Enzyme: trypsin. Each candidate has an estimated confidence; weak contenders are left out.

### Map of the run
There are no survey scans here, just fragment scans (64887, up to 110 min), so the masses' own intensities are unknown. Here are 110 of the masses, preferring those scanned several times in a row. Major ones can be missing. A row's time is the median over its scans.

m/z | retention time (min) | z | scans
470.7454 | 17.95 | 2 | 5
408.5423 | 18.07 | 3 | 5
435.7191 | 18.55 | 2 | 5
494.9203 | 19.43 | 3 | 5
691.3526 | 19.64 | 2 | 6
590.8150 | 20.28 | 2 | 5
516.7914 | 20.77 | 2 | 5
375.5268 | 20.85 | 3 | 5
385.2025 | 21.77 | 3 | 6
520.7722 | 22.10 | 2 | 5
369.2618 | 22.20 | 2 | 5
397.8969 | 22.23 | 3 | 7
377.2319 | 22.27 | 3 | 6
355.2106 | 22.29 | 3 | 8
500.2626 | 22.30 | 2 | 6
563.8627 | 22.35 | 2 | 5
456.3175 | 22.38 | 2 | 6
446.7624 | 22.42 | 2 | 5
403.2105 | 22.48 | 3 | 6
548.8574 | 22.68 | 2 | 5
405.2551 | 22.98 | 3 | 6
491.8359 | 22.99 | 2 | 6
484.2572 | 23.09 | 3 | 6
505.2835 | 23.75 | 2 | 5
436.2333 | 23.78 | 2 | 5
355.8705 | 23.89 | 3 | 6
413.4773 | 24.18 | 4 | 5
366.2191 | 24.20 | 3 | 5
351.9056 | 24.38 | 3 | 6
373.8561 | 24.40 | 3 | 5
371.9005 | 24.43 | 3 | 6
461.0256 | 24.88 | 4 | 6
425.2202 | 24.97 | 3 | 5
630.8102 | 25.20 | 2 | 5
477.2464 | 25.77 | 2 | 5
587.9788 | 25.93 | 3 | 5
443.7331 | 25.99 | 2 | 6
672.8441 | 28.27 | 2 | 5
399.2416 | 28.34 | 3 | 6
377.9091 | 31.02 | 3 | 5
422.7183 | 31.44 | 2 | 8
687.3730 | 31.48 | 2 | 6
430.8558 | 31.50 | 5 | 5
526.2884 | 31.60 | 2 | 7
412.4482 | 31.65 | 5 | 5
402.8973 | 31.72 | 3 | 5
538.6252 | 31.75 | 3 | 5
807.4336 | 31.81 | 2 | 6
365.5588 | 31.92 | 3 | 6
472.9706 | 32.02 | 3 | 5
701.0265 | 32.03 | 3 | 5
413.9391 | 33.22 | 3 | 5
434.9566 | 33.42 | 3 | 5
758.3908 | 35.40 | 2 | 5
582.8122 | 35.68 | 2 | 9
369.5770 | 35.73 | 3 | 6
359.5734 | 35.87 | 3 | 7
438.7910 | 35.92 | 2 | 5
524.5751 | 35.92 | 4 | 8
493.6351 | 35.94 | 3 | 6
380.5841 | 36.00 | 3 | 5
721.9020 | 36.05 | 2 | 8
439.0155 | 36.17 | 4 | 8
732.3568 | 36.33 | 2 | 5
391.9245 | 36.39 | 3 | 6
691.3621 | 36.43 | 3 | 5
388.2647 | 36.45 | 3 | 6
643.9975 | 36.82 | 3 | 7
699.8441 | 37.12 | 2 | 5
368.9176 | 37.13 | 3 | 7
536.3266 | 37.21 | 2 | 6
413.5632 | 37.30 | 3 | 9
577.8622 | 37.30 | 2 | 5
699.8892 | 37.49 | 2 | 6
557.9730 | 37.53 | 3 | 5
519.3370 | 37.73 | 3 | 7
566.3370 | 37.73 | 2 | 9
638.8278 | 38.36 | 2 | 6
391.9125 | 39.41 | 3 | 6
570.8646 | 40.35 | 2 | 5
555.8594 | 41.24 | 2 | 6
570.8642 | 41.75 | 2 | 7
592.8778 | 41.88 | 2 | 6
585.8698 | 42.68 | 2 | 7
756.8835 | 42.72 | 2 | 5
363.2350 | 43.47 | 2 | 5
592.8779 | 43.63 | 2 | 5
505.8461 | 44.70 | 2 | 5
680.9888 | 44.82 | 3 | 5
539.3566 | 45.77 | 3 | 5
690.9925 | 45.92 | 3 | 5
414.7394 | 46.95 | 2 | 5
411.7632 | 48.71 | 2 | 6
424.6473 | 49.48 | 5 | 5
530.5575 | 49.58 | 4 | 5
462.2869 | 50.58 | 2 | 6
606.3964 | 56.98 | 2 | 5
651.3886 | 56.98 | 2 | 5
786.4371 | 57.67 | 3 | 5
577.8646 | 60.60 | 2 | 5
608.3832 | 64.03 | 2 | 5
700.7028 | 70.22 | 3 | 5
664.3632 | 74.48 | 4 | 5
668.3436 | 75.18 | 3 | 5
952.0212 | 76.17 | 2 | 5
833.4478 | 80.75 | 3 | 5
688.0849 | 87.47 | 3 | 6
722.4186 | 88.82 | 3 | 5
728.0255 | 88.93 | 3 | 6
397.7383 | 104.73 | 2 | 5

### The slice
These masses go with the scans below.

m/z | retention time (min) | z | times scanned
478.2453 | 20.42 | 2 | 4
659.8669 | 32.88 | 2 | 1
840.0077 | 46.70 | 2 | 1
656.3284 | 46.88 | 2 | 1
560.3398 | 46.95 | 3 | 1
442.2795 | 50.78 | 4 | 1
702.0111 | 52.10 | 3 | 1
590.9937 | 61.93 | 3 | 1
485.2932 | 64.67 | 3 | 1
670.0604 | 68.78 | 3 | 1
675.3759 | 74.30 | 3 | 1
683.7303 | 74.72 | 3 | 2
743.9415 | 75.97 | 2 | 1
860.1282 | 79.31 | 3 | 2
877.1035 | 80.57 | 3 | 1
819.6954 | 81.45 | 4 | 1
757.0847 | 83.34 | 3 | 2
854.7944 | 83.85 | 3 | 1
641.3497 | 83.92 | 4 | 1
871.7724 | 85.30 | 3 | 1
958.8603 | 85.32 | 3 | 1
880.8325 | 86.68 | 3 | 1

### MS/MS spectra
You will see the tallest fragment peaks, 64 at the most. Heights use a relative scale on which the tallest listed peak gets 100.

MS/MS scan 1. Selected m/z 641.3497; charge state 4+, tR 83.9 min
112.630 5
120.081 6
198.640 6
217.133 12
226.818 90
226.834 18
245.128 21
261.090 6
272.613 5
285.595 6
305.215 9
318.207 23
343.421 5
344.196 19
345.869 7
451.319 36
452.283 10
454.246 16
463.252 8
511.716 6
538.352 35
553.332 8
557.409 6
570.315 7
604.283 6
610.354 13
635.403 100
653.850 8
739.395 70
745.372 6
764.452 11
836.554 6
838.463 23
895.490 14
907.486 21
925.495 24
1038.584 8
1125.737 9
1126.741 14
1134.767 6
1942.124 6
Peptide call: [TMTpro]-FTGEVSLTGQPFVMEPSK[TMTpro]
How sure: 99%
Peak annotations: 120.08 Imm-F | 217.13 int. PF-CO | 245.13 int. PF | 261.09 int. ME | 305.22 whole tag | 318.21 y3²⁺ | 344.20 int. PFV | 451.32 y1 | 452.28 b1 | 538.35 y2 | 553.33 b2 | 604.28 int. PFVME | 610.35 b3 | 635.40 y3 | 739.40 b4 | 764.45 y4 | 838.46 b5 | 895.49 y5 | 907.49 b6-H2O | 925.50 b6 | 1038.58 b7

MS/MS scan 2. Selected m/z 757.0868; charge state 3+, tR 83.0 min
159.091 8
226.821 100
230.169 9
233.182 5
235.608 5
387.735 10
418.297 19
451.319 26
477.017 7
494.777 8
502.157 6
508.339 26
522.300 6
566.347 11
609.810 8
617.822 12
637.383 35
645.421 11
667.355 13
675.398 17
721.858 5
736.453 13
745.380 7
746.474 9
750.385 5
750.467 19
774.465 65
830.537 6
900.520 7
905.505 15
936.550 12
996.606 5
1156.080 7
Peptide call: [TMTpro]-IEAGVMTNNVWLEGK[TMTpro]
How sure: 99%
Peak annotations: 159.09 Imm-W | 418.30 b1 | 451.32 y1 | 508.34 y2 | 637.38 y3 | 675.40 b4 | 746.47 a5 | 750.47 y4 | 774.47 b5 | 905.51 b6 | 936.55 y5

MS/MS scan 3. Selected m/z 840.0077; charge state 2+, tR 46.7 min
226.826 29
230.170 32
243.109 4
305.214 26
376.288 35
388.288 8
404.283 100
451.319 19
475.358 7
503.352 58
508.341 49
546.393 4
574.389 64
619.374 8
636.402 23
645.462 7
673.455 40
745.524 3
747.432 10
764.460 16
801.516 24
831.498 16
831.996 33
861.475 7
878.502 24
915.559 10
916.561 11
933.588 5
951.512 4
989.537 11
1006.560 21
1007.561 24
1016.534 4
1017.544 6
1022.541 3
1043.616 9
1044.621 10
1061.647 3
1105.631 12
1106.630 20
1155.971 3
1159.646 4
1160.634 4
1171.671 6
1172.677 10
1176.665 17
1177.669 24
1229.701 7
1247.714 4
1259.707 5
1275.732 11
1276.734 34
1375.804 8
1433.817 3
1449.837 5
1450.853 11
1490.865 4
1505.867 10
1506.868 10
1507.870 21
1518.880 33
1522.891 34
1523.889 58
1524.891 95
Peptide call: [TMTpro]-VVAVQNQQGK[TMTpro]
How sure: 99%
Peak annotations: 243.11 int. QN | 305.21 whole tag | 376.29 a1 | 404.28 b1 | 451.32 y1 | 475.36 a2 | 503.35 b2 | 508.34 y2 | 546.39 a3 | 574.39 b3 | 619.37 y3-NH3 | 636.40 y3 | 645.46 a4 | 673.46 b4 | 747.43 y4-NH3 | 764.46 y4 | 801.52 b5 | 831.50 parent-NH3²⁺ | 861.48 y5-NH3 | 878.50 y5 | 915.56 b6 | 916.56 b6+i | 989.54 y6-NH3 | 1006.56 y6 | 1007.56 y6+i | 1043.62 b7 | 1044.62 b7+i | 1105.63 y7 | 1159.65 y8-NH3 | 1171.67 b8 | 1176.67 y8 | 1177.67 y8+i | 1275.73 y9

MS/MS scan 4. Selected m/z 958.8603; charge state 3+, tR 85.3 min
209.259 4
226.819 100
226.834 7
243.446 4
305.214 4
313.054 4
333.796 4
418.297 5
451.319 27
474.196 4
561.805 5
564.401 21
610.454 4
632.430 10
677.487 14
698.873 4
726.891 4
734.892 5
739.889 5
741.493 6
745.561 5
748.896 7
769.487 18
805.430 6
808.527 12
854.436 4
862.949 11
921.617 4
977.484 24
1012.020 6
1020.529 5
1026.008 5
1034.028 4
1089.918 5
Peptide call: [TMTpro]-IITHPN[Ammonia-loss]FNGNTLDNDIMLIK[TMTpro]
How sure: 25%
Competing matches: [TMTpro]-IITHPNFNGN[Ammonia-loss]TLDNDIMLIK[TMTpro], 25%; [TMTpro]-IITHPNFN[Ammonia-loss]GNTLDNDIMLIK[TMTpro], 25%; none of these, 25%
The peaks do not settle the modification site.
Peak annotations (best match): 305.21 whole tag | 418.30 b1 | 451.32 y1 | 564.40 y2 | 632.43 b3 | 677.49 y3 | 739.89 b11-H2O²⁺ | 741.49 a4 | 748.90 b11²⁺ | 769.49 b4 | 805.43 b12²⁺ | 808.53 y4 | 854.44 b13-NH3²⁺ | 862.95 b13²⁺ | 921.62 y5 | 977.48 b15²⁺ | 1034.03 b16²⁺

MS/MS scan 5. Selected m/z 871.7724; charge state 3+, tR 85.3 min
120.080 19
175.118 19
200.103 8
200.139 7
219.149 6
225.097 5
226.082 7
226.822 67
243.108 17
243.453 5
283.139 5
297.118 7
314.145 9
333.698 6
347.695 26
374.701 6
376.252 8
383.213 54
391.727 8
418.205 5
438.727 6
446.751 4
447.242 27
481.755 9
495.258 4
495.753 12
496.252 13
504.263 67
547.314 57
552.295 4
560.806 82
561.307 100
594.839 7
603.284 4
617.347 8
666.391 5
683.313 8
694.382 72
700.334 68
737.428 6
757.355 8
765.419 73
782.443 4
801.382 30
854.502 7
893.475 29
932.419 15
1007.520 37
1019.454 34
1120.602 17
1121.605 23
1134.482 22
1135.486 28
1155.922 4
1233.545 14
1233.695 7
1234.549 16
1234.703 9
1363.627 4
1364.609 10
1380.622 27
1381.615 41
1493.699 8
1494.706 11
Peptide call: [TMTpro]-AGNFAQNLIFVDSMTPANQDR
How sure: 99%
Peak annotations: 120.08 Imm-F | 175.12 y1 | 200.10 int. AQ | 243.11 int. QN | 283.14 int. PAN | 314.15 int. AQN | 376.25 b1 | 418.21 y3 | 547.31 b3 | 603.28 y5 | 666.39 a4 | 683.31 y6-NH3 | 694.38 b4 | 700.33 y6 | 737.43 a5 | 765.42 b5 | 801.38 y7 | 893.48 b6 | 932.42 y8 | 1007.52 b7 | 1019.45 y9 | 1120.60 b8 | 1121.61 b8+i | 1134.48 y10 | 1135.49 y10+i | 1233.55 y11 | 1233.70 b9 | 1234.55 y11+i | 1234.70 b9+i | 1380.62 y12 | 1381.62 y12+i | 1493.70 y13 | 1494.71 y13+i

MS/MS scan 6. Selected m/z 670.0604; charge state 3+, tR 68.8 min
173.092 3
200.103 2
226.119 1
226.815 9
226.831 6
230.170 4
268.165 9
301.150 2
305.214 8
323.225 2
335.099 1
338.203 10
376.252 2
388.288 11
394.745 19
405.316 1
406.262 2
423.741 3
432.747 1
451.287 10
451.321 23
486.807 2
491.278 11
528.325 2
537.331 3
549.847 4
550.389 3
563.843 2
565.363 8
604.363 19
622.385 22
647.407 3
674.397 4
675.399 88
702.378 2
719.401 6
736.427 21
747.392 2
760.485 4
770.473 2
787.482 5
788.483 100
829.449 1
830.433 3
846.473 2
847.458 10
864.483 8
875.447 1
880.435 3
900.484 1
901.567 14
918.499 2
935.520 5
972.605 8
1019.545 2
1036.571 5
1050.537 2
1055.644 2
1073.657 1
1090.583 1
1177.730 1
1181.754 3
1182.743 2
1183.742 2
Peptide call: [TMTpro]-ADIAIIATAQNGNK[TMTpro]
How sure: 99%
Peak annotations: 173.09 int. AT | 200.10 int. AQ | 301.15 int. TAQ | 305.21 whole tag | 376.25 b1 | 432.75 y5²⁺ | 451.32 y1 | 491.28 b2 | 565.36 y2 | 604.36 b3 | 622.39 y3 | 647.41 a4 | 675.40 b4 | 719.40 y4-NH3 | 736.43 y4 | 760.49 a5 | 770.47 b5-H2O | 788.48 b5 | 847.46 y5-NH3 | 864.48 y5 | 901.57 b6 | 918.50 y6-NH3 | 935.52 y6 | 972.61 b7 | 1019.55 y7-NH3 | 1036.57 y7 | 1055.64 b8-H2O | 1073.66 b8 | 1090.58 y8-NH3

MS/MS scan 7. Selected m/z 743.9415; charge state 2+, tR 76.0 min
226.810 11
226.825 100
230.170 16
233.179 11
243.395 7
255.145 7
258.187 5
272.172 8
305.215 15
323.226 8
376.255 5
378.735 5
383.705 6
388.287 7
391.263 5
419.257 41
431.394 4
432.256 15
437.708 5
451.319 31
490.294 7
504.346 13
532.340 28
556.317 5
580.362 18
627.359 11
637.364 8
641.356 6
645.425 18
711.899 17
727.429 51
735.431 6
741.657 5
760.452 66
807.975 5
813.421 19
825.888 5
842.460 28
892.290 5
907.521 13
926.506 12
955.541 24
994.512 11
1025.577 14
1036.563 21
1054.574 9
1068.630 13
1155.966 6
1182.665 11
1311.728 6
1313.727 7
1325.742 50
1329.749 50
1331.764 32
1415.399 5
Peptide call: [TMTpro]-NILDFEK[TMTpro]
How sure: 99%
Peak annotations: 305.22 whole tag | 391.26 a1 | 419.26 b1 | 451.32 y1 | 504.35 a2 | 532.34 b2 | 580.36 y2 | 645.43 b3 | 727.43 y3 | 735.43 parent-NH3²⁺ | 760.45 b4 | 842.46 y4 | 907.52 b5 | 955.54 y5 | 1036.56 b6 | 1068.63 y6

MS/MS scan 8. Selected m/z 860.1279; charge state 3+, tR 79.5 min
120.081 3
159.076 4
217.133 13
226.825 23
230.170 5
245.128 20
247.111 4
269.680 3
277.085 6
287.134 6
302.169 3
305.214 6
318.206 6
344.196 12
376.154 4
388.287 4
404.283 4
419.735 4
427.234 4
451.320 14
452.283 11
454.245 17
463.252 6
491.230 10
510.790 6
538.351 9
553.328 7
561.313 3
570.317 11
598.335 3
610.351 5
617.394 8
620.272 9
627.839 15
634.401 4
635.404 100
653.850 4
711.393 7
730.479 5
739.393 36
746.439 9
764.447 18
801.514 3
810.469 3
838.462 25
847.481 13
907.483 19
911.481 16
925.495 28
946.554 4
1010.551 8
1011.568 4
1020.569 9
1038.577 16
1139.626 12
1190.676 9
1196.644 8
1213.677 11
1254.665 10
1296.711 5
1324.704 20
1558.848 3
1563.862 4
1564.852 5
Relative to scan 1, this peptide measures about 15.99 Da heavier. The peaks in common include that scan's b5, b6, b7, y1, y2, y3, y3²⁺ and y4. Moved by the same mass: scan 1's y5 to 911.48.
Peptide call: [TMTpro]-FTGEVSLTGQPFVM[Oxidation]EPSK[TMTpro]
How sure: 99%
Peak annotations: 120.08 Imm-F | 159.08 int. TG | 217.13 int. PF-CO | 245.13 int. PF | 247.11 int. VM[Oxidation] | 269.68 y2²⁺ | 277.09 int. M[Oxidation]E | 287.13 int. TGQ | 302.17 int. SLT | 305.21 whole tag | 318.21 y3²⁺ | 344.20 int. PFV | 376.15 int. VM[Oxidation]E | 451.32 y1 | 452.28 b1 | 491.23 int. PFVM[Oxidation] | 538.35 y2 | 553.33 b2 | 610.35 b3 | 617.39 y3-H2O | 620.27 int. PFVM[Oxidation]E | 627.84 y8²⁺ | 635.40 y3 | 711.39 a4 | 739.39 b4 | 746.44 y4-H2O | 764.45 y4 | 810.47 a5 | 838.46 b5 | 847.48 y5-CH4SO | 907.48 b6-H2O | 911.48 y5 | 925.50 b6 | 946.55 y6-CH4SO | 1010.55 y6 | 1020.57 b7-H2O | 1038.58 b7 | 1139.63 b8 | 1190.68 y8-CH4SO | 1196.64 b9 | 1254.67 y8 | 1296.71 a10 | 1324.70 b10

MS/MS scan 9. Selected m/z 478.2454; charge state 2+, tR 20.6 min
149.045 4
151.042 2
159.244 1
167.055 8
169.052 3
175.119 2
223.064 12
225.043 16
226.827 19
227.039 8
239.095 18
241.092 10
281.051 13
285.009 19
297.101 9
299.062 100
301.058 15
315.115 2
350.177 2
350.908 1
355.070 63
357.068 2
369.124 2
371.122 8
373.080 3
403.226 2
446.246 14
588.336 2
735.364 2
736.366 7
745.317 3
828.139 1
Peptide call: no reliable match

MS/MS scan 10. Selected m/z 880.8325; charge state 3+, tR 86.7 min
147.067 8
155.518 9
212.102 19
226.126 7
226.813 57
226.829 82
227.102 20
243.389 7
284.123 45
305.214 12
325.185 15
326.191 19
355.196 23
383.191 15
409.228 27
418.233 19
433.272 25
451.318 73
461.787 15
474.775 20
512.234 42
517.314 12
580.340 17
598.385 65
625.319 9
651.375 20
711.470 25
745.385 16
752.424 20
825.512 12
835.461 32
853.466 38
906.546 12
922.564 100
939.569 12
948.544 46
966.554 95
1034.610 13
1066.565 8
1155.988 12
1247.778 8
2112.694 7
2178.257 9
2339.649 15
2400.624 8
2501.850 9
Peptide call: [TMTpro]-QFATTLPEGVELQPNLFK[TMTpro]
How sure: 99%
Peak annotations: 212.10 int. PN | 227.10 int. PE | 284.12 int. PEG | 305.21 whole tag | 325.19 int. PNL | 383.19 int. PEGV | 433.27 b1 | 451.32 y1 | 461.79 y5²⁺ | 512.23 int. PEGVE | 580.34 b2 | 598.39 y2 | 625.32 int. PEGVEL | 651.38 b3 | 711.47 y3 | 752.42 b4 | 825.51 y4 | 835.46 b5-H2O | 853.47 b5 | 922.56 y5 | 948.54 b6-H2O | 966.55 b6

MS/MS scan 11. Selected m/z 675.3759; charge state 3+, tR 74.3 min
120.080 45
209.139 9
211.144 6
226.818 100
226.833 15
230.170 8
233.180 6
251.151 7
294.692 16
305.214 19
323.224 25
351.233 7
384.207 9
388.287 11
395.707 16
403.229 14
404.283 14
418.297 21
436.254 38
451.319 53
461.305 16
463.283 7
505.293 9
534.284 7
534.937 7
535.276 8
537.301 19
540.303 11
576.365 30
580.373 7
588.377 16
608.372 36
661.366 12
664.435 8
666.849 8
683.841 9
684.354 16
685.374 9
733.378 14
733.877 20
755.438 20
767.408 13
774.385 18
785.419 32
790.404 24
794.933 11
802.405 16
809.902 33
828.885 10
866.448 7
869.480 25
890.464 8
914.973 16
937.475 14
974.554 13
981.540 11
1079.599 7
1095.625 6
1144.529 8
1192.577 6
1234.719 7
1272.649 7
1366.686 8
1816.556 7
Peptide call: [TMTpro]-MPQEFLSGELHK[TMTpro]
How sure: 99%
Peak annotations: 120.08 Imm-F | 294.69 y2²⁺ | 305.21 whole tag | 351.23 y3²⁺ | 436.25 b1 | 451.32 y1 | 588.38 y2 | 661.37 b3 | 790.40 b4 | 794.93 y11²⁺ | 937.48 b5 | 974.55 y6 | 1234.72 y8

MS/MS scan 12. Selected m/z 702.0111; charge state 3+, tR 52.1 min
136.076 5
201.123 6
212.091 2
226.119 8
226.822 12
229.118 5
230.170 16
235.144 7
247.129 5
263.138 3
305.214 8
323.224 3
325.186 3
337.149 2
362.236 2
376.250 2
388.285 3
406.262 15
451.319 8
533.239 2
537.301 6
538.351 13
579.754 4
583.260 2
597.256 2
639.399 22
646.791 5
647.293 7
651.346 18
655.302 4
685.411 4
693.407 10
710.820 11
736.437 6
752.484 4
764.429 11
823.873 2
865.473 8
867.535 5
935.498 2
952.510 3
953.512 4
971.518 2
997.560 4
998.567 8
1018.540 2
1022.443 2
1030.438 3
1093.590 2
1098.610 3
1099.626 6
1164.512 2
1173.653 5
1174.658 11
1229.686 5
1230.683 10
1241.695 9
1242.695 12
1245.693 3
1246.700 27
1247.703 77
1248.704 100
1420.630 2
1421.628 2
Peptide call: unknown
Some peaks fit a peptide that may have been co-isolated: [TMTpro]-TMNITSK[TMTpro]/2 at m/z 701.91, with 451.32 y1 | 537.30 b2 | 538.35 y2 | 639.40 y3 | 651.35 b3 | 752.48 y4 | 764.43 b4 | 865.47 b5 | 952.51 b6 | 997.56 y6

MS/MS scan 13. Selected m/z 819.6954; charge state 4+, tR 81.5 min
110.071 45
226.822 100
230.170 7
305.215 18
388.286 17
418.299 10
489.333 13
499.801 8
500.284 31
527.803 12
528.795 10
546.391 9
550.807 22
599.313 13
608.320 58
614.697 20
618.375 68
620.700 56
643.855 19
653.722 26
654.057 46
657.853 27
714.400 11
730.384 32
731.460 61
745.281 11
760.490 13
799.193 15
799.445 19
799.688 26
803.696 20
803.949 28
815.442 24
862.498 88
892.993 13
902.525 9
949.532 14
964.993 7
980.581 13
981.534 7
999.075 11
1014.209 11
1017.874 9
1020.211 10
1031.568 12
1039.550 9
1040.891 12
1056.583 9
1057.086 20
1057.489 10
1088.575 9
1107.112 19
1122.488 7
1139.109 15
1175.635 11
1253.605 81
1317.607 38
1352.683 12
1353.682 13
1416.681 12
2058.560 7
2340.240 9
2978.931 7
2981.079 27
Peptide call: [TMTpro]-IAEIMHTDVLK[TMTpro]VPVEM[Oxidation]DQEQIGR
How sure: 99%
Peak annotations: 110.07 Imm-H | 305.22 whole tag | 418.30 b1 | 489.33 b2 | 500.28 b6²⁺ | 546.39 int. LK[TMTpro] | 550.81 b7²⁺ | 599.31 b8-H2O²⁺ | 608.32 b8²⁺ | 618.38 b3 | 620.70 b11³⁺ | 653.72 b12³⁺ | 654.06 b12³⁺+i | 657.85 b9²⁺ | 714.40 b10²⁺ | 730.38 y6 | 731.46 b4 | 760.49 int. DVLK[TMTpro] | 803.70 parent-CH4SO⁴⁺ | 803.95 parent-CH4SO⁴⁺+i | 815.44 parent-NH3⁴⁺ | 862.50 b5 | 949.53 y14-CH4SO²⁺ | 981.53 y14²⁺ | 1056.58 y16-CH4SO²⁺ | 1057.09 y16-CH4SO²⁺+i | 1057.49 y9-CH4SO | 1088.58 y16²⁺ | 1107.11 y17-CH4SO²⁺ | 1139.11 y17²⁺ | 1253.61 y11-CH4SO | 1317.61 y11 | 1352.68 y12-CH4SO | 1353.68 y12-CH4SO+i | 1416.68 y12

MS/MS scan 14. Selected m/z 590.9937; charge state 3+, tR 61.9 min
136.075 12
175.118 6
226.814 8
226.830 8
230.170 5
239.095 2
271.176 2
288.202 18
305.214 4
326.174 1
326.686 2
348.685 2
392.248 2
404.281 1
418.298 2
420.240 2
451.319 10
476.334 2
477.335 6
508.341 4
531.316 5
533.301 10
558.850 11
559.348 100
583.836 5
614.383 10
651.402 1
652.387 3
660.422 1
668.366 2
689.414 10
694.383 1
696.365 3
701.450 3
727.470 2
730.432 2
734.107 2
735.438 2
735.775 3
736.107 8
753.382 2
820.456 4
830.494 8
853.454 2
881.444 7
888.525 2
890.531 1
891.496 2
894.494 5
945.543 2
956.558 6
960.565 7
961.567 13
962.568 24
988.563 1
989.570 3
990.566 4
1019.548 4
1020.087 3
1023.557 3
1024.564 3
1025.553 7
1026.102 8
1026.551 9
Peptide call: [TMTpro]-NNYGQYLYK[TMTpro]
How sure: 90%
Peak annotations: 136.08 Imm-Y | 305.21 whole tag | 451.32 y1 | 533.30 b2 | 614.38 y2 | 668.37 a3 | 696.37 b3 | 727.47 y3 | 753.38 b4 | 853.45 a5 | 881.44 b5 | 890.53 y4

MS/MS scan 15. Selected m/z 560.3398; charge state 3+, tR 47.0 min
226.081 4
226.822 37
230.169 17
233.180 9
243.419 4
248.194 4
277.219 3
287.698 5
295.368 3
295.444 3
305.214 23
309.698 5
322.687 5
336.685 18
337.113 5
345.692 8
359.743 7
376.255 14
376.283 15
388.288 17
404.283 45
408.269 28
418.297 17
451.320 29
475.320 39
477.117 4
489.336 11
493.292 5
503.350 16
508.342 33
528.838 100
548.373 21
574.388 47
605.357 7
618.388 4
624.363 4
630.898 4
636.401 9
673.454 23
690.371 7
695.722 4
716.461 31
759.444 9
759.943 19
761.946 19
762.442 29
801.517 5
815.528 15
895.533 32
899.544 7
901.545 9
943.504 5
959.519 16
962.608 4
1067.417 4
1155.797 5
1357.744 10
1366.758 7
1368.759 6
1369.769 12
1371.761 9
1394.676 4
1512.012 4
Same neutral mass as scan 3, at another charge and at about the same time. Recurring here: scan 3's b1, b2, b3, b4, b5, y1, y2 and y3.
Peptide call: [TMTpro]-VVAVQNQQGK[TMTpro]
How sure: 99%
Peak annotations: 305.21 whole tag | 376.28 a1 | 404.28 b1 | 451.32 y1 | 503.35 b2 | 508.34 y2 | 574.39 b3 | 618.39 y3-H2O | 636.40 y3 | 673.45 b4 | 801.52 b5

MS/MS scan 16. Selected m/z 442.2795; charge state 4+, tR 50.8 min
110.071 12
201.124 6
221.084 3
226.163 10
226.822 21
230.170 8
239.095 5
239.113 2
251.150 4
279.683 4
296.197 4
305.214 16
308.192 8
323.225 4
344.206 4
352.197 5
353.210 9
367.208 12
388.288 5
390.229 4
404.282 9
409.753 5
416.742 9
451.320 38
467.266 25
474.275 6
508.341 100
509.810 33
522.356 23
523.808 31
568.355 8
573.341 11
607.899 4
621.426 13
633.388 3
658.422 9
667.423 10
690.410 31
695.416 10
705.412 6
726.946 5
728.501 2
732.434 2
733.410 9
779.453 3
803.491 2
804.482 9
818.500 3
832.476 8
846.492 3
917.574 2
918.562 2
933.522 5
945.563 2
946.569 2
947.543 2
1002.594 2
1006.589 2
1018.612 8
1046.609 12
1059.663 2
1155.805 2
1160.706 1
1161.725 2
Peptide call: VTIHTARPGIVIGK[TMTpro]
How sure: 99%
Peak annotations: 110.07 Imm-H | 201.12 b2 | 226.16 y1²⁺ | 239.11 int. HT | 251.15 int. IH | 296.20 b3-H2O | 305.21 whole tag | 352.20 int. TIH | 390.23 b7²⁺ | 451.32 y1 | 467.27 b9²⁺ | 508.34 y2 | 523.81 b10²⁺ | 573.34 b11²⁺ | 607.90 y9²⁺ | 621.43 y3 | 658.42 y10²⁺ | 726.95 y11²⁺ | 779.45 b7 | 933.52 b9 | 1018.61 a10 | 1046.61 b10

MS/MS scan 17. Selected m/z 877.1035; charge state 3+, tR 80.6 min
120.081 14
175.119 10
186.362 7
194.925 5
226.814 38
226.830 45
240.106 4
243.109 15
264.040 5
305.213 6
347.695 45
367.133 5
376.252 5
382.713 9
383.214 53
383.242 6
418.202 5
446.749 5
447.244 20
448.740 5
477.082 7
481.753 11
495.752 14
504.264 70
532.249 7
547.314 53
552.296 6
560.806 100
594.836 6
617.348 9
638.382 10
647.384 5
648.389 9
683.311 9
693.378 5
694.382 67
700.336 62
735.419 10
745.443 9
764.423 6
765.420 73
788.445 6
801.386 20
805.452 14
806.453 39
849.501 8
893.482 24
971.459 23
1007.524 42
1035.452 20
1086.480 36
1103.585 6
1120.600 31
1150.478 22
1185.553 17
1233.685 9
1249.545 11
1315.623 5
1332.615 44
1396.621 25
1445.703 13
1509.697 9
Relative to scan 5, this peptide measures about 15.99 Da heavier. Recurring here: scan 5's b6, b7, b8, b9, y1, y3, y6 and y7. Shifted by that mass: scan 5's y9 to 1035.45, y10 to 1150.48, y11 to 1249.55, y12 to 1396.62, y13 to 1509.70.
Peptide call: [TMTpro]-AGNFAQNLIFVDSM[Oxidation]TPANQDR
How sure: 99%
Peak annotations: 120.08 Imm-F | 175.12 y1 | 243.11 int. QN | 305.21 whole tag | 376.25 b1 | 418.20 y3 | 532.25 y4 | 547.31 b3 | 683.31 y6-NH3 | 694.38 b4 | 700.34 y6 | 765.42 b5 | 801.39 y7 | 893.48 b6 | 971.46 y9-CH4SO | 1007.52 b7 | 1035.45 y9 | 1086.48 y10-CH4SO | 1103.59 b8-NH3 | 1120.60 b8 | 1150.48 y10 | 1185.55 y11-CH4SO | 1233.69 b9 | 1249.55 y11 | 1332.62 y12-CH4SO | 1396.62 y12 | 1445.70 y13-CH4SO | 1509.70 y13

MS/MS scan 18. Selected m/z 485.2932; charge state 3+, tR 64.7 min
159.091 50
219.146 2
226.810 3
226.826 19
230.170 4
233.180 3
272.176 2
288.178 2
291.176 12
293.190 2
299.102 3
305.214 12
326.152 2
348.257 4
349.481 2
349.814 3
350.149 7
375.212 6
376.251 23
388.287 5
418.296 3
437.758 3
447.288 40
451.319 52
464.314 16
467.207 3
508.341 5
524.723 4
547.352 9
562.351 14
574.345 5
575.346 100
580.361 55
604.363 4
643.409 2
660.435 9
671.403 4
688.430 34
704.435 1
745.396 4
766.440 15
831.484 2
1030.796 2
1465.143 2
Peptide call: [TMTpro]-AAQLWEK[TMTpro]
How sure: 99%
Peak annotations: 159.09 Imm-W | 305.21 whole tag | 348.26 a1 | 375.21 y3-NH3²⁺ | 376.25 b1 | 447.29 b2 | 451.32 y1 | 547.35 a3 | 562.35 y2-H2O | 575.35 b3 | 580.36 y2 | 660.44 a4 | 671.40 b4-NH3 | 688.43 b4 | 766.44 y3

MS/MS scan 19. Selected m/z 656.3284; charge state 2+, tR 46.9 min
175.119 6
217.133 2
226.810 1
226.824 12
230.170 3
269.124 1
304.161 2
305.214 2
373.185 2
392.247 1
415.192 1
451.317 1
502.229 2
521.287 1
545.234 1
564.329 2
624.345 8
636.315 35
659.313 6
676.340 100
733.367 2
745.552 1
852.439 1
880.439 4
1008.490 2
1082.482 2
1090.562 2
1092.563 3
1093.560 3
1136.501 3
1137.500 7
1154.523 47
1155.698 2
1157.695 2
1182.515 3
Peptide call: [TMTpro]-SQ[Deamidated]DPFQER
How sure: 99%
Peak annotations: 175.12 y1 | 304.16 y2 | 305.21 whole tag | 373.19 int. PFQ | 392.25 b1 | 415.19 y3-NH3 | 502.23 int. PFQE | 521.29 b2 | 636.32 b3 | 659.31 y5-NH3 | 676.34 y5 | 733.37 b4 | 852.44 a5 | 880.44 b5 | 1008.49 b6

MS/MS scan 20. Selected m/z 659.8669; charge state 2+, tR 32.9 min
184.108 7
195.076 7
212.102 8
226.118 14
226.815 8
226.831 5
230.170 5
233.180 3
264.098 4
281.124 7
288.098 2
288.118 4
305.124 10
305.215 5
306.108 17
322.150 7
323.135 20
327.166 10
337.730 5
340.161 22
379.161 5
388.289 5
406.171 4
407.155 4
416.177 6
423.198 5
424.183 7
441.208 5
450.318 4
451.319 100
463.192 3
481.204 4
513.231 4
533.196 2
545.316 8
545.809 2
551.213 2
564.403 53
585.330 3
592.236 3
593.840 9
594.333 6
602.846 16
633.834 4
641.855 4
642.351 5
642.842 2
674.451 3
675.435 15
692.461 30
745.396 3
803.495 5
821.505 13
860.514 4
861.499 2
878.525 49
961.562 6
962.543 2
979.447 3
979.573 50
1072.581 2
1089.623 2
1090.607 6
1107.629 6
Peptide call: NPQTGEQIK[TMTpro]
How sure: 99%
Peak annotations: 184.11 a2 | 195.08 b2-NH3 | 212.10 b2 | 226.12 int. PQ | 288.12 int. TGE | 305.22 whole tag | 322.15 b3-H2O | 323.14 b3-NH3 | 327.17 int. PQT | 340.16 b3 | 416.18 int. QTGE | 423.20 b4-H2O | 424.18 b4-NH3 | 441.21 b4 | 451.32 y1 | 481.20 b5-NH3 | 513.23 int. PQTGE | 545.32 y7-H2O²⁺ | 545.81 y7-NH3²⁺ | 564.40 y2 | 593.84 y8-H2O²⁺ | 594.33 y8-NH3²⁺ | 602.85 y8²⁺ | 674.45 y3-H2O | 675.44 y3-NH3 | 692.46 y3 | 803.50 y4-H2O | 821.51 y4 | 860.51 y5-H2O | 861.50 y5-NH3 | 878.53 y5 | 961.56 y6-H2O | 962.54 y6-NH3 | 979.57 y6 | 1089.62 y7-H2O | 1090.61 y7-NH3 | 1107.63 y7

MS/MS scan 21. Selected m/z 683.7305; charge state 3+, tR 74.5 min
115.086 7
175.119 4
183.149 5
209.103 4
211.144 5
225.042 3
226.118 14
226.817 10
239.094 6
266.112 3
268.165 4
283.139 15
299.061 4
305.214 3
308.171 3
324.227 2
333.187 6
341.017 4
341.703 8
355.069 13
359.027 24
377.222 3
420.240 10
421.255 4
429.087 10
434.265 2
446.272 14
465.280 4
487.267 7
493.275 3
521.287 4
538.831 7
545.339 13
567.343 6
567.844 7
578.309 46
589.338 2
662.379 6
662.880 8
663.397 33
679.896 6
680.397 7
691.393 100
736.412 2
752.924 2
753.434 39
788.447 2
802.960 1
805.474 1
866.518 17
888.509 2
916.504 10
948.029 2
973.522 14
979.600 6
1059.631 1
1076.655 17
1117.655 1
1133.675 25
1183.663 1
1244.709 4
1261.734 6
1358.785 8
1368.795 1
Peptide call: [TMTpro]-DTGLPQGPLIAHVIASR
How sure: 99%
Peak annotations: 175.12 y1 | 183.15 int. LP-CO | 209.10 int. AH | 211.14 int. LP | 226.12 int. PQ | 268.17 int. GLP | 283.14 int. PQG | 305.21 whole tag | 308.17 int. AHV | 324.23 int. PLI | 333.19 y3 | 341.70 y6²⁺ | 377.22 y7²⁺ | 420.24 b1 | 421.26 int. IAHV | 446.27 y4 | 493.28 int. PQGPL | 521.29 b2 | 538.83 y10²⁺ | 545.34 y5 | 567.34 y11²⁺ | 567.84 y11²⁺+i | 578.31 b3 | 663.40 a4 | 679.90 y13²⁺ | 680.40 y13²⁺+i | 691.39 b4 | 736.41 y7-NH3 | 752.92 b12²⁺ | 753.43 y7 | 788.45 b5 | 866.52 y8 | 888.51 a6 | 916.50 b6 | 973.52 b7 | 979.60 y9 | 1059.63 y10-NH3 | 1076.66 y10 | 1133.68 y11 | 1183.66 b9 | 1244.71 y12-NH3 | 1261.73 y12 | 1358.79 y13

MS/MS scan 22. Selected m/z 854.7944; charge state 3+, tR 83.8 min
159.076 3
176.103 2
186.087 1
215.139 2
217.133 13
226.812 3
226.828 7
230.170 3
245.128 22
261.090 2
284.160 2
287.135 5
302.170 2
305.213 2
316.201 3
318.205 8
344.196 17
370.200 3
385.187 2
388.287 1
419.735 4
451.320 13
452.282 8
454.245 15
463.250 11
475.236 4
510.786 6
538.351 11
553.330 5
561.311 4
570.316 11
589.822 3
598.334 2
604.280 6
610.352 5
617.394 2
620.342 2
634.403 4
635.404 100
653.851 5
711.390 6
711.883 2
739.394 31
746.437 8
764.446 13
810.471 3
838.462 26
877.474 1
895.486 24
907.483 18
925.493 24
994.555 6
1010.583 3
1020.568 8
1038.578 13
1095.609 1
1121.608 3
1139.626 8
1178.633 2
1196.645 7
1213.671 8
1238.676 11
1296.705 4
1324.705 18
The same neutral mass as scan 1, at another charge and at about the same time. The peaks in common include scan 1's b6, b7, y1, y2, y3, y3²⁺, y4 and y5.
Peptide call: [TMTpro]-FTGEVSLTGQPFVMEPSK[TMTpro]
How sure: 99%
Peak annotations: 159.08 int. TG | 186.09 int. GQ | 215.14 int. LT | 217.13 int. PF-CO | 245.13 int. PF | 261.09 int. ME | 284.16 int. SLT-H2O | 287.14 int. TGQ | 302.17 int. SLT | 305.21 whole tag | 318.21 y3²⁺ | 344.20 int. PFV | 451.32 y1 | 452.28 b1 | 475.24 int. PFVM | 538.35 y2 | 553.33 b2 | 604.28 int. PFVME | 610.35 b3 | 617.39 y3-H2O | 635.40 y3 | 739.39 b4 | 746.44 y4-H2O | 764.45 y4 | 810.47 a5 | 838.46 b5 | 877.47 y5-H2O | 895.49 y5 | 907.48 b6-H2O | 925.49 b6 | 994.56 y6 | 1010.58 a7 | 1020.57 b7-H2O | 1038.58 b7 | 1121.61 b8-H2O | 1139.63 b8 | 1178.63 b9-H2O | 1196.65 b9 | 1238.68 y8 | 1296.71 a10 | 1324.71 b10

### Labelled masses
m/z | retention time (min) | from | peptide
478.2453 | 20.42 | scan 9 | not assigned
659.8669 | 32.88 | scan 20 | NPQTGEQIK[TMTpro]
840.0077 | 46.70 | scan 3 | [TMTpro]-VVAVQNQQGK[TMTpro]
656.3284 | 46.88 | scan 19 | [TMTpro]-SQ[Deamidated]DPFQER
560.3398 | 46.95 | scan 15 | [TMTpro]-VVAVQNQQGK[TMTpro]
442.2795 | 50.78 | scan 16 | VTIHTARPGIVIGK[TMTpro]
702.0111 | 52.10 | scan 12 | not assigned
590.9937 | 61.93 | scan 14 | [TMTpro]-NNYGQYLYK[TMTpro]
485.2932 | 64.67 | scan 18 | [TMTpro]-AAQLWEK[TMTpro]
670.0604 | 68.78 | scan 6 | [TMTpro]-ADIAIIATAQNGNK[TMTpro]
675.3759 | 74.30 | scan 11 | [TMTpro]-MPQEFLSGELHK[TMTpro]
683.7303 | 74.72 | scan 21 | [TMTpro]-DTGLPQGPLIAHVIASR
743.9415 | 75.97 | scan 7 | [TMTpro]-NILDFEK[TMTpro]
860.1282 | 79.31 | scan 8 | [TMTpro]-FTGEVSLTGQPFVM[Oxidation]EPSK[TMTpro]
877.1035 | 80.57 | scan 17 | [TMTpro]-AGNFAQNLIFVDSM[Oxidation]TPANQDR
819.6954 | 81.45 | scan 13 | [TMTpro]-IAEIMHTDVLK[TMTpro]VPVEM[Oxidation]DQEQIGR
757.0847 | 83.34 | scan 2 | [TMTpro]-IEAGVMTNNVWLEGK[TMTpro]
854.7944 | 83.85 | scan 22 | [TMTpro]-FTGEVSLTGQPFVMEPSK[TMTpro]
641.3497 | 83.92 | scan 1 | [TMTpro]-FTGEVSLTGQPFVMEPSK[TMTpro]
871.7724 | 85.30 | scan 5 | [TMTpro]-AGNFAQNLIFVDSMTPANQDR
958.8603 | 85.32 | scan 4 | [TMTpro]-IITHPN[Ammonia-loss]FNGNTLDNDIMLIK[TMTpro] (only a guess)
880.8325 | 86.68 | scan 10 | [TMTpro]-QFATTLPEGVELQPNLFK[TMTpro]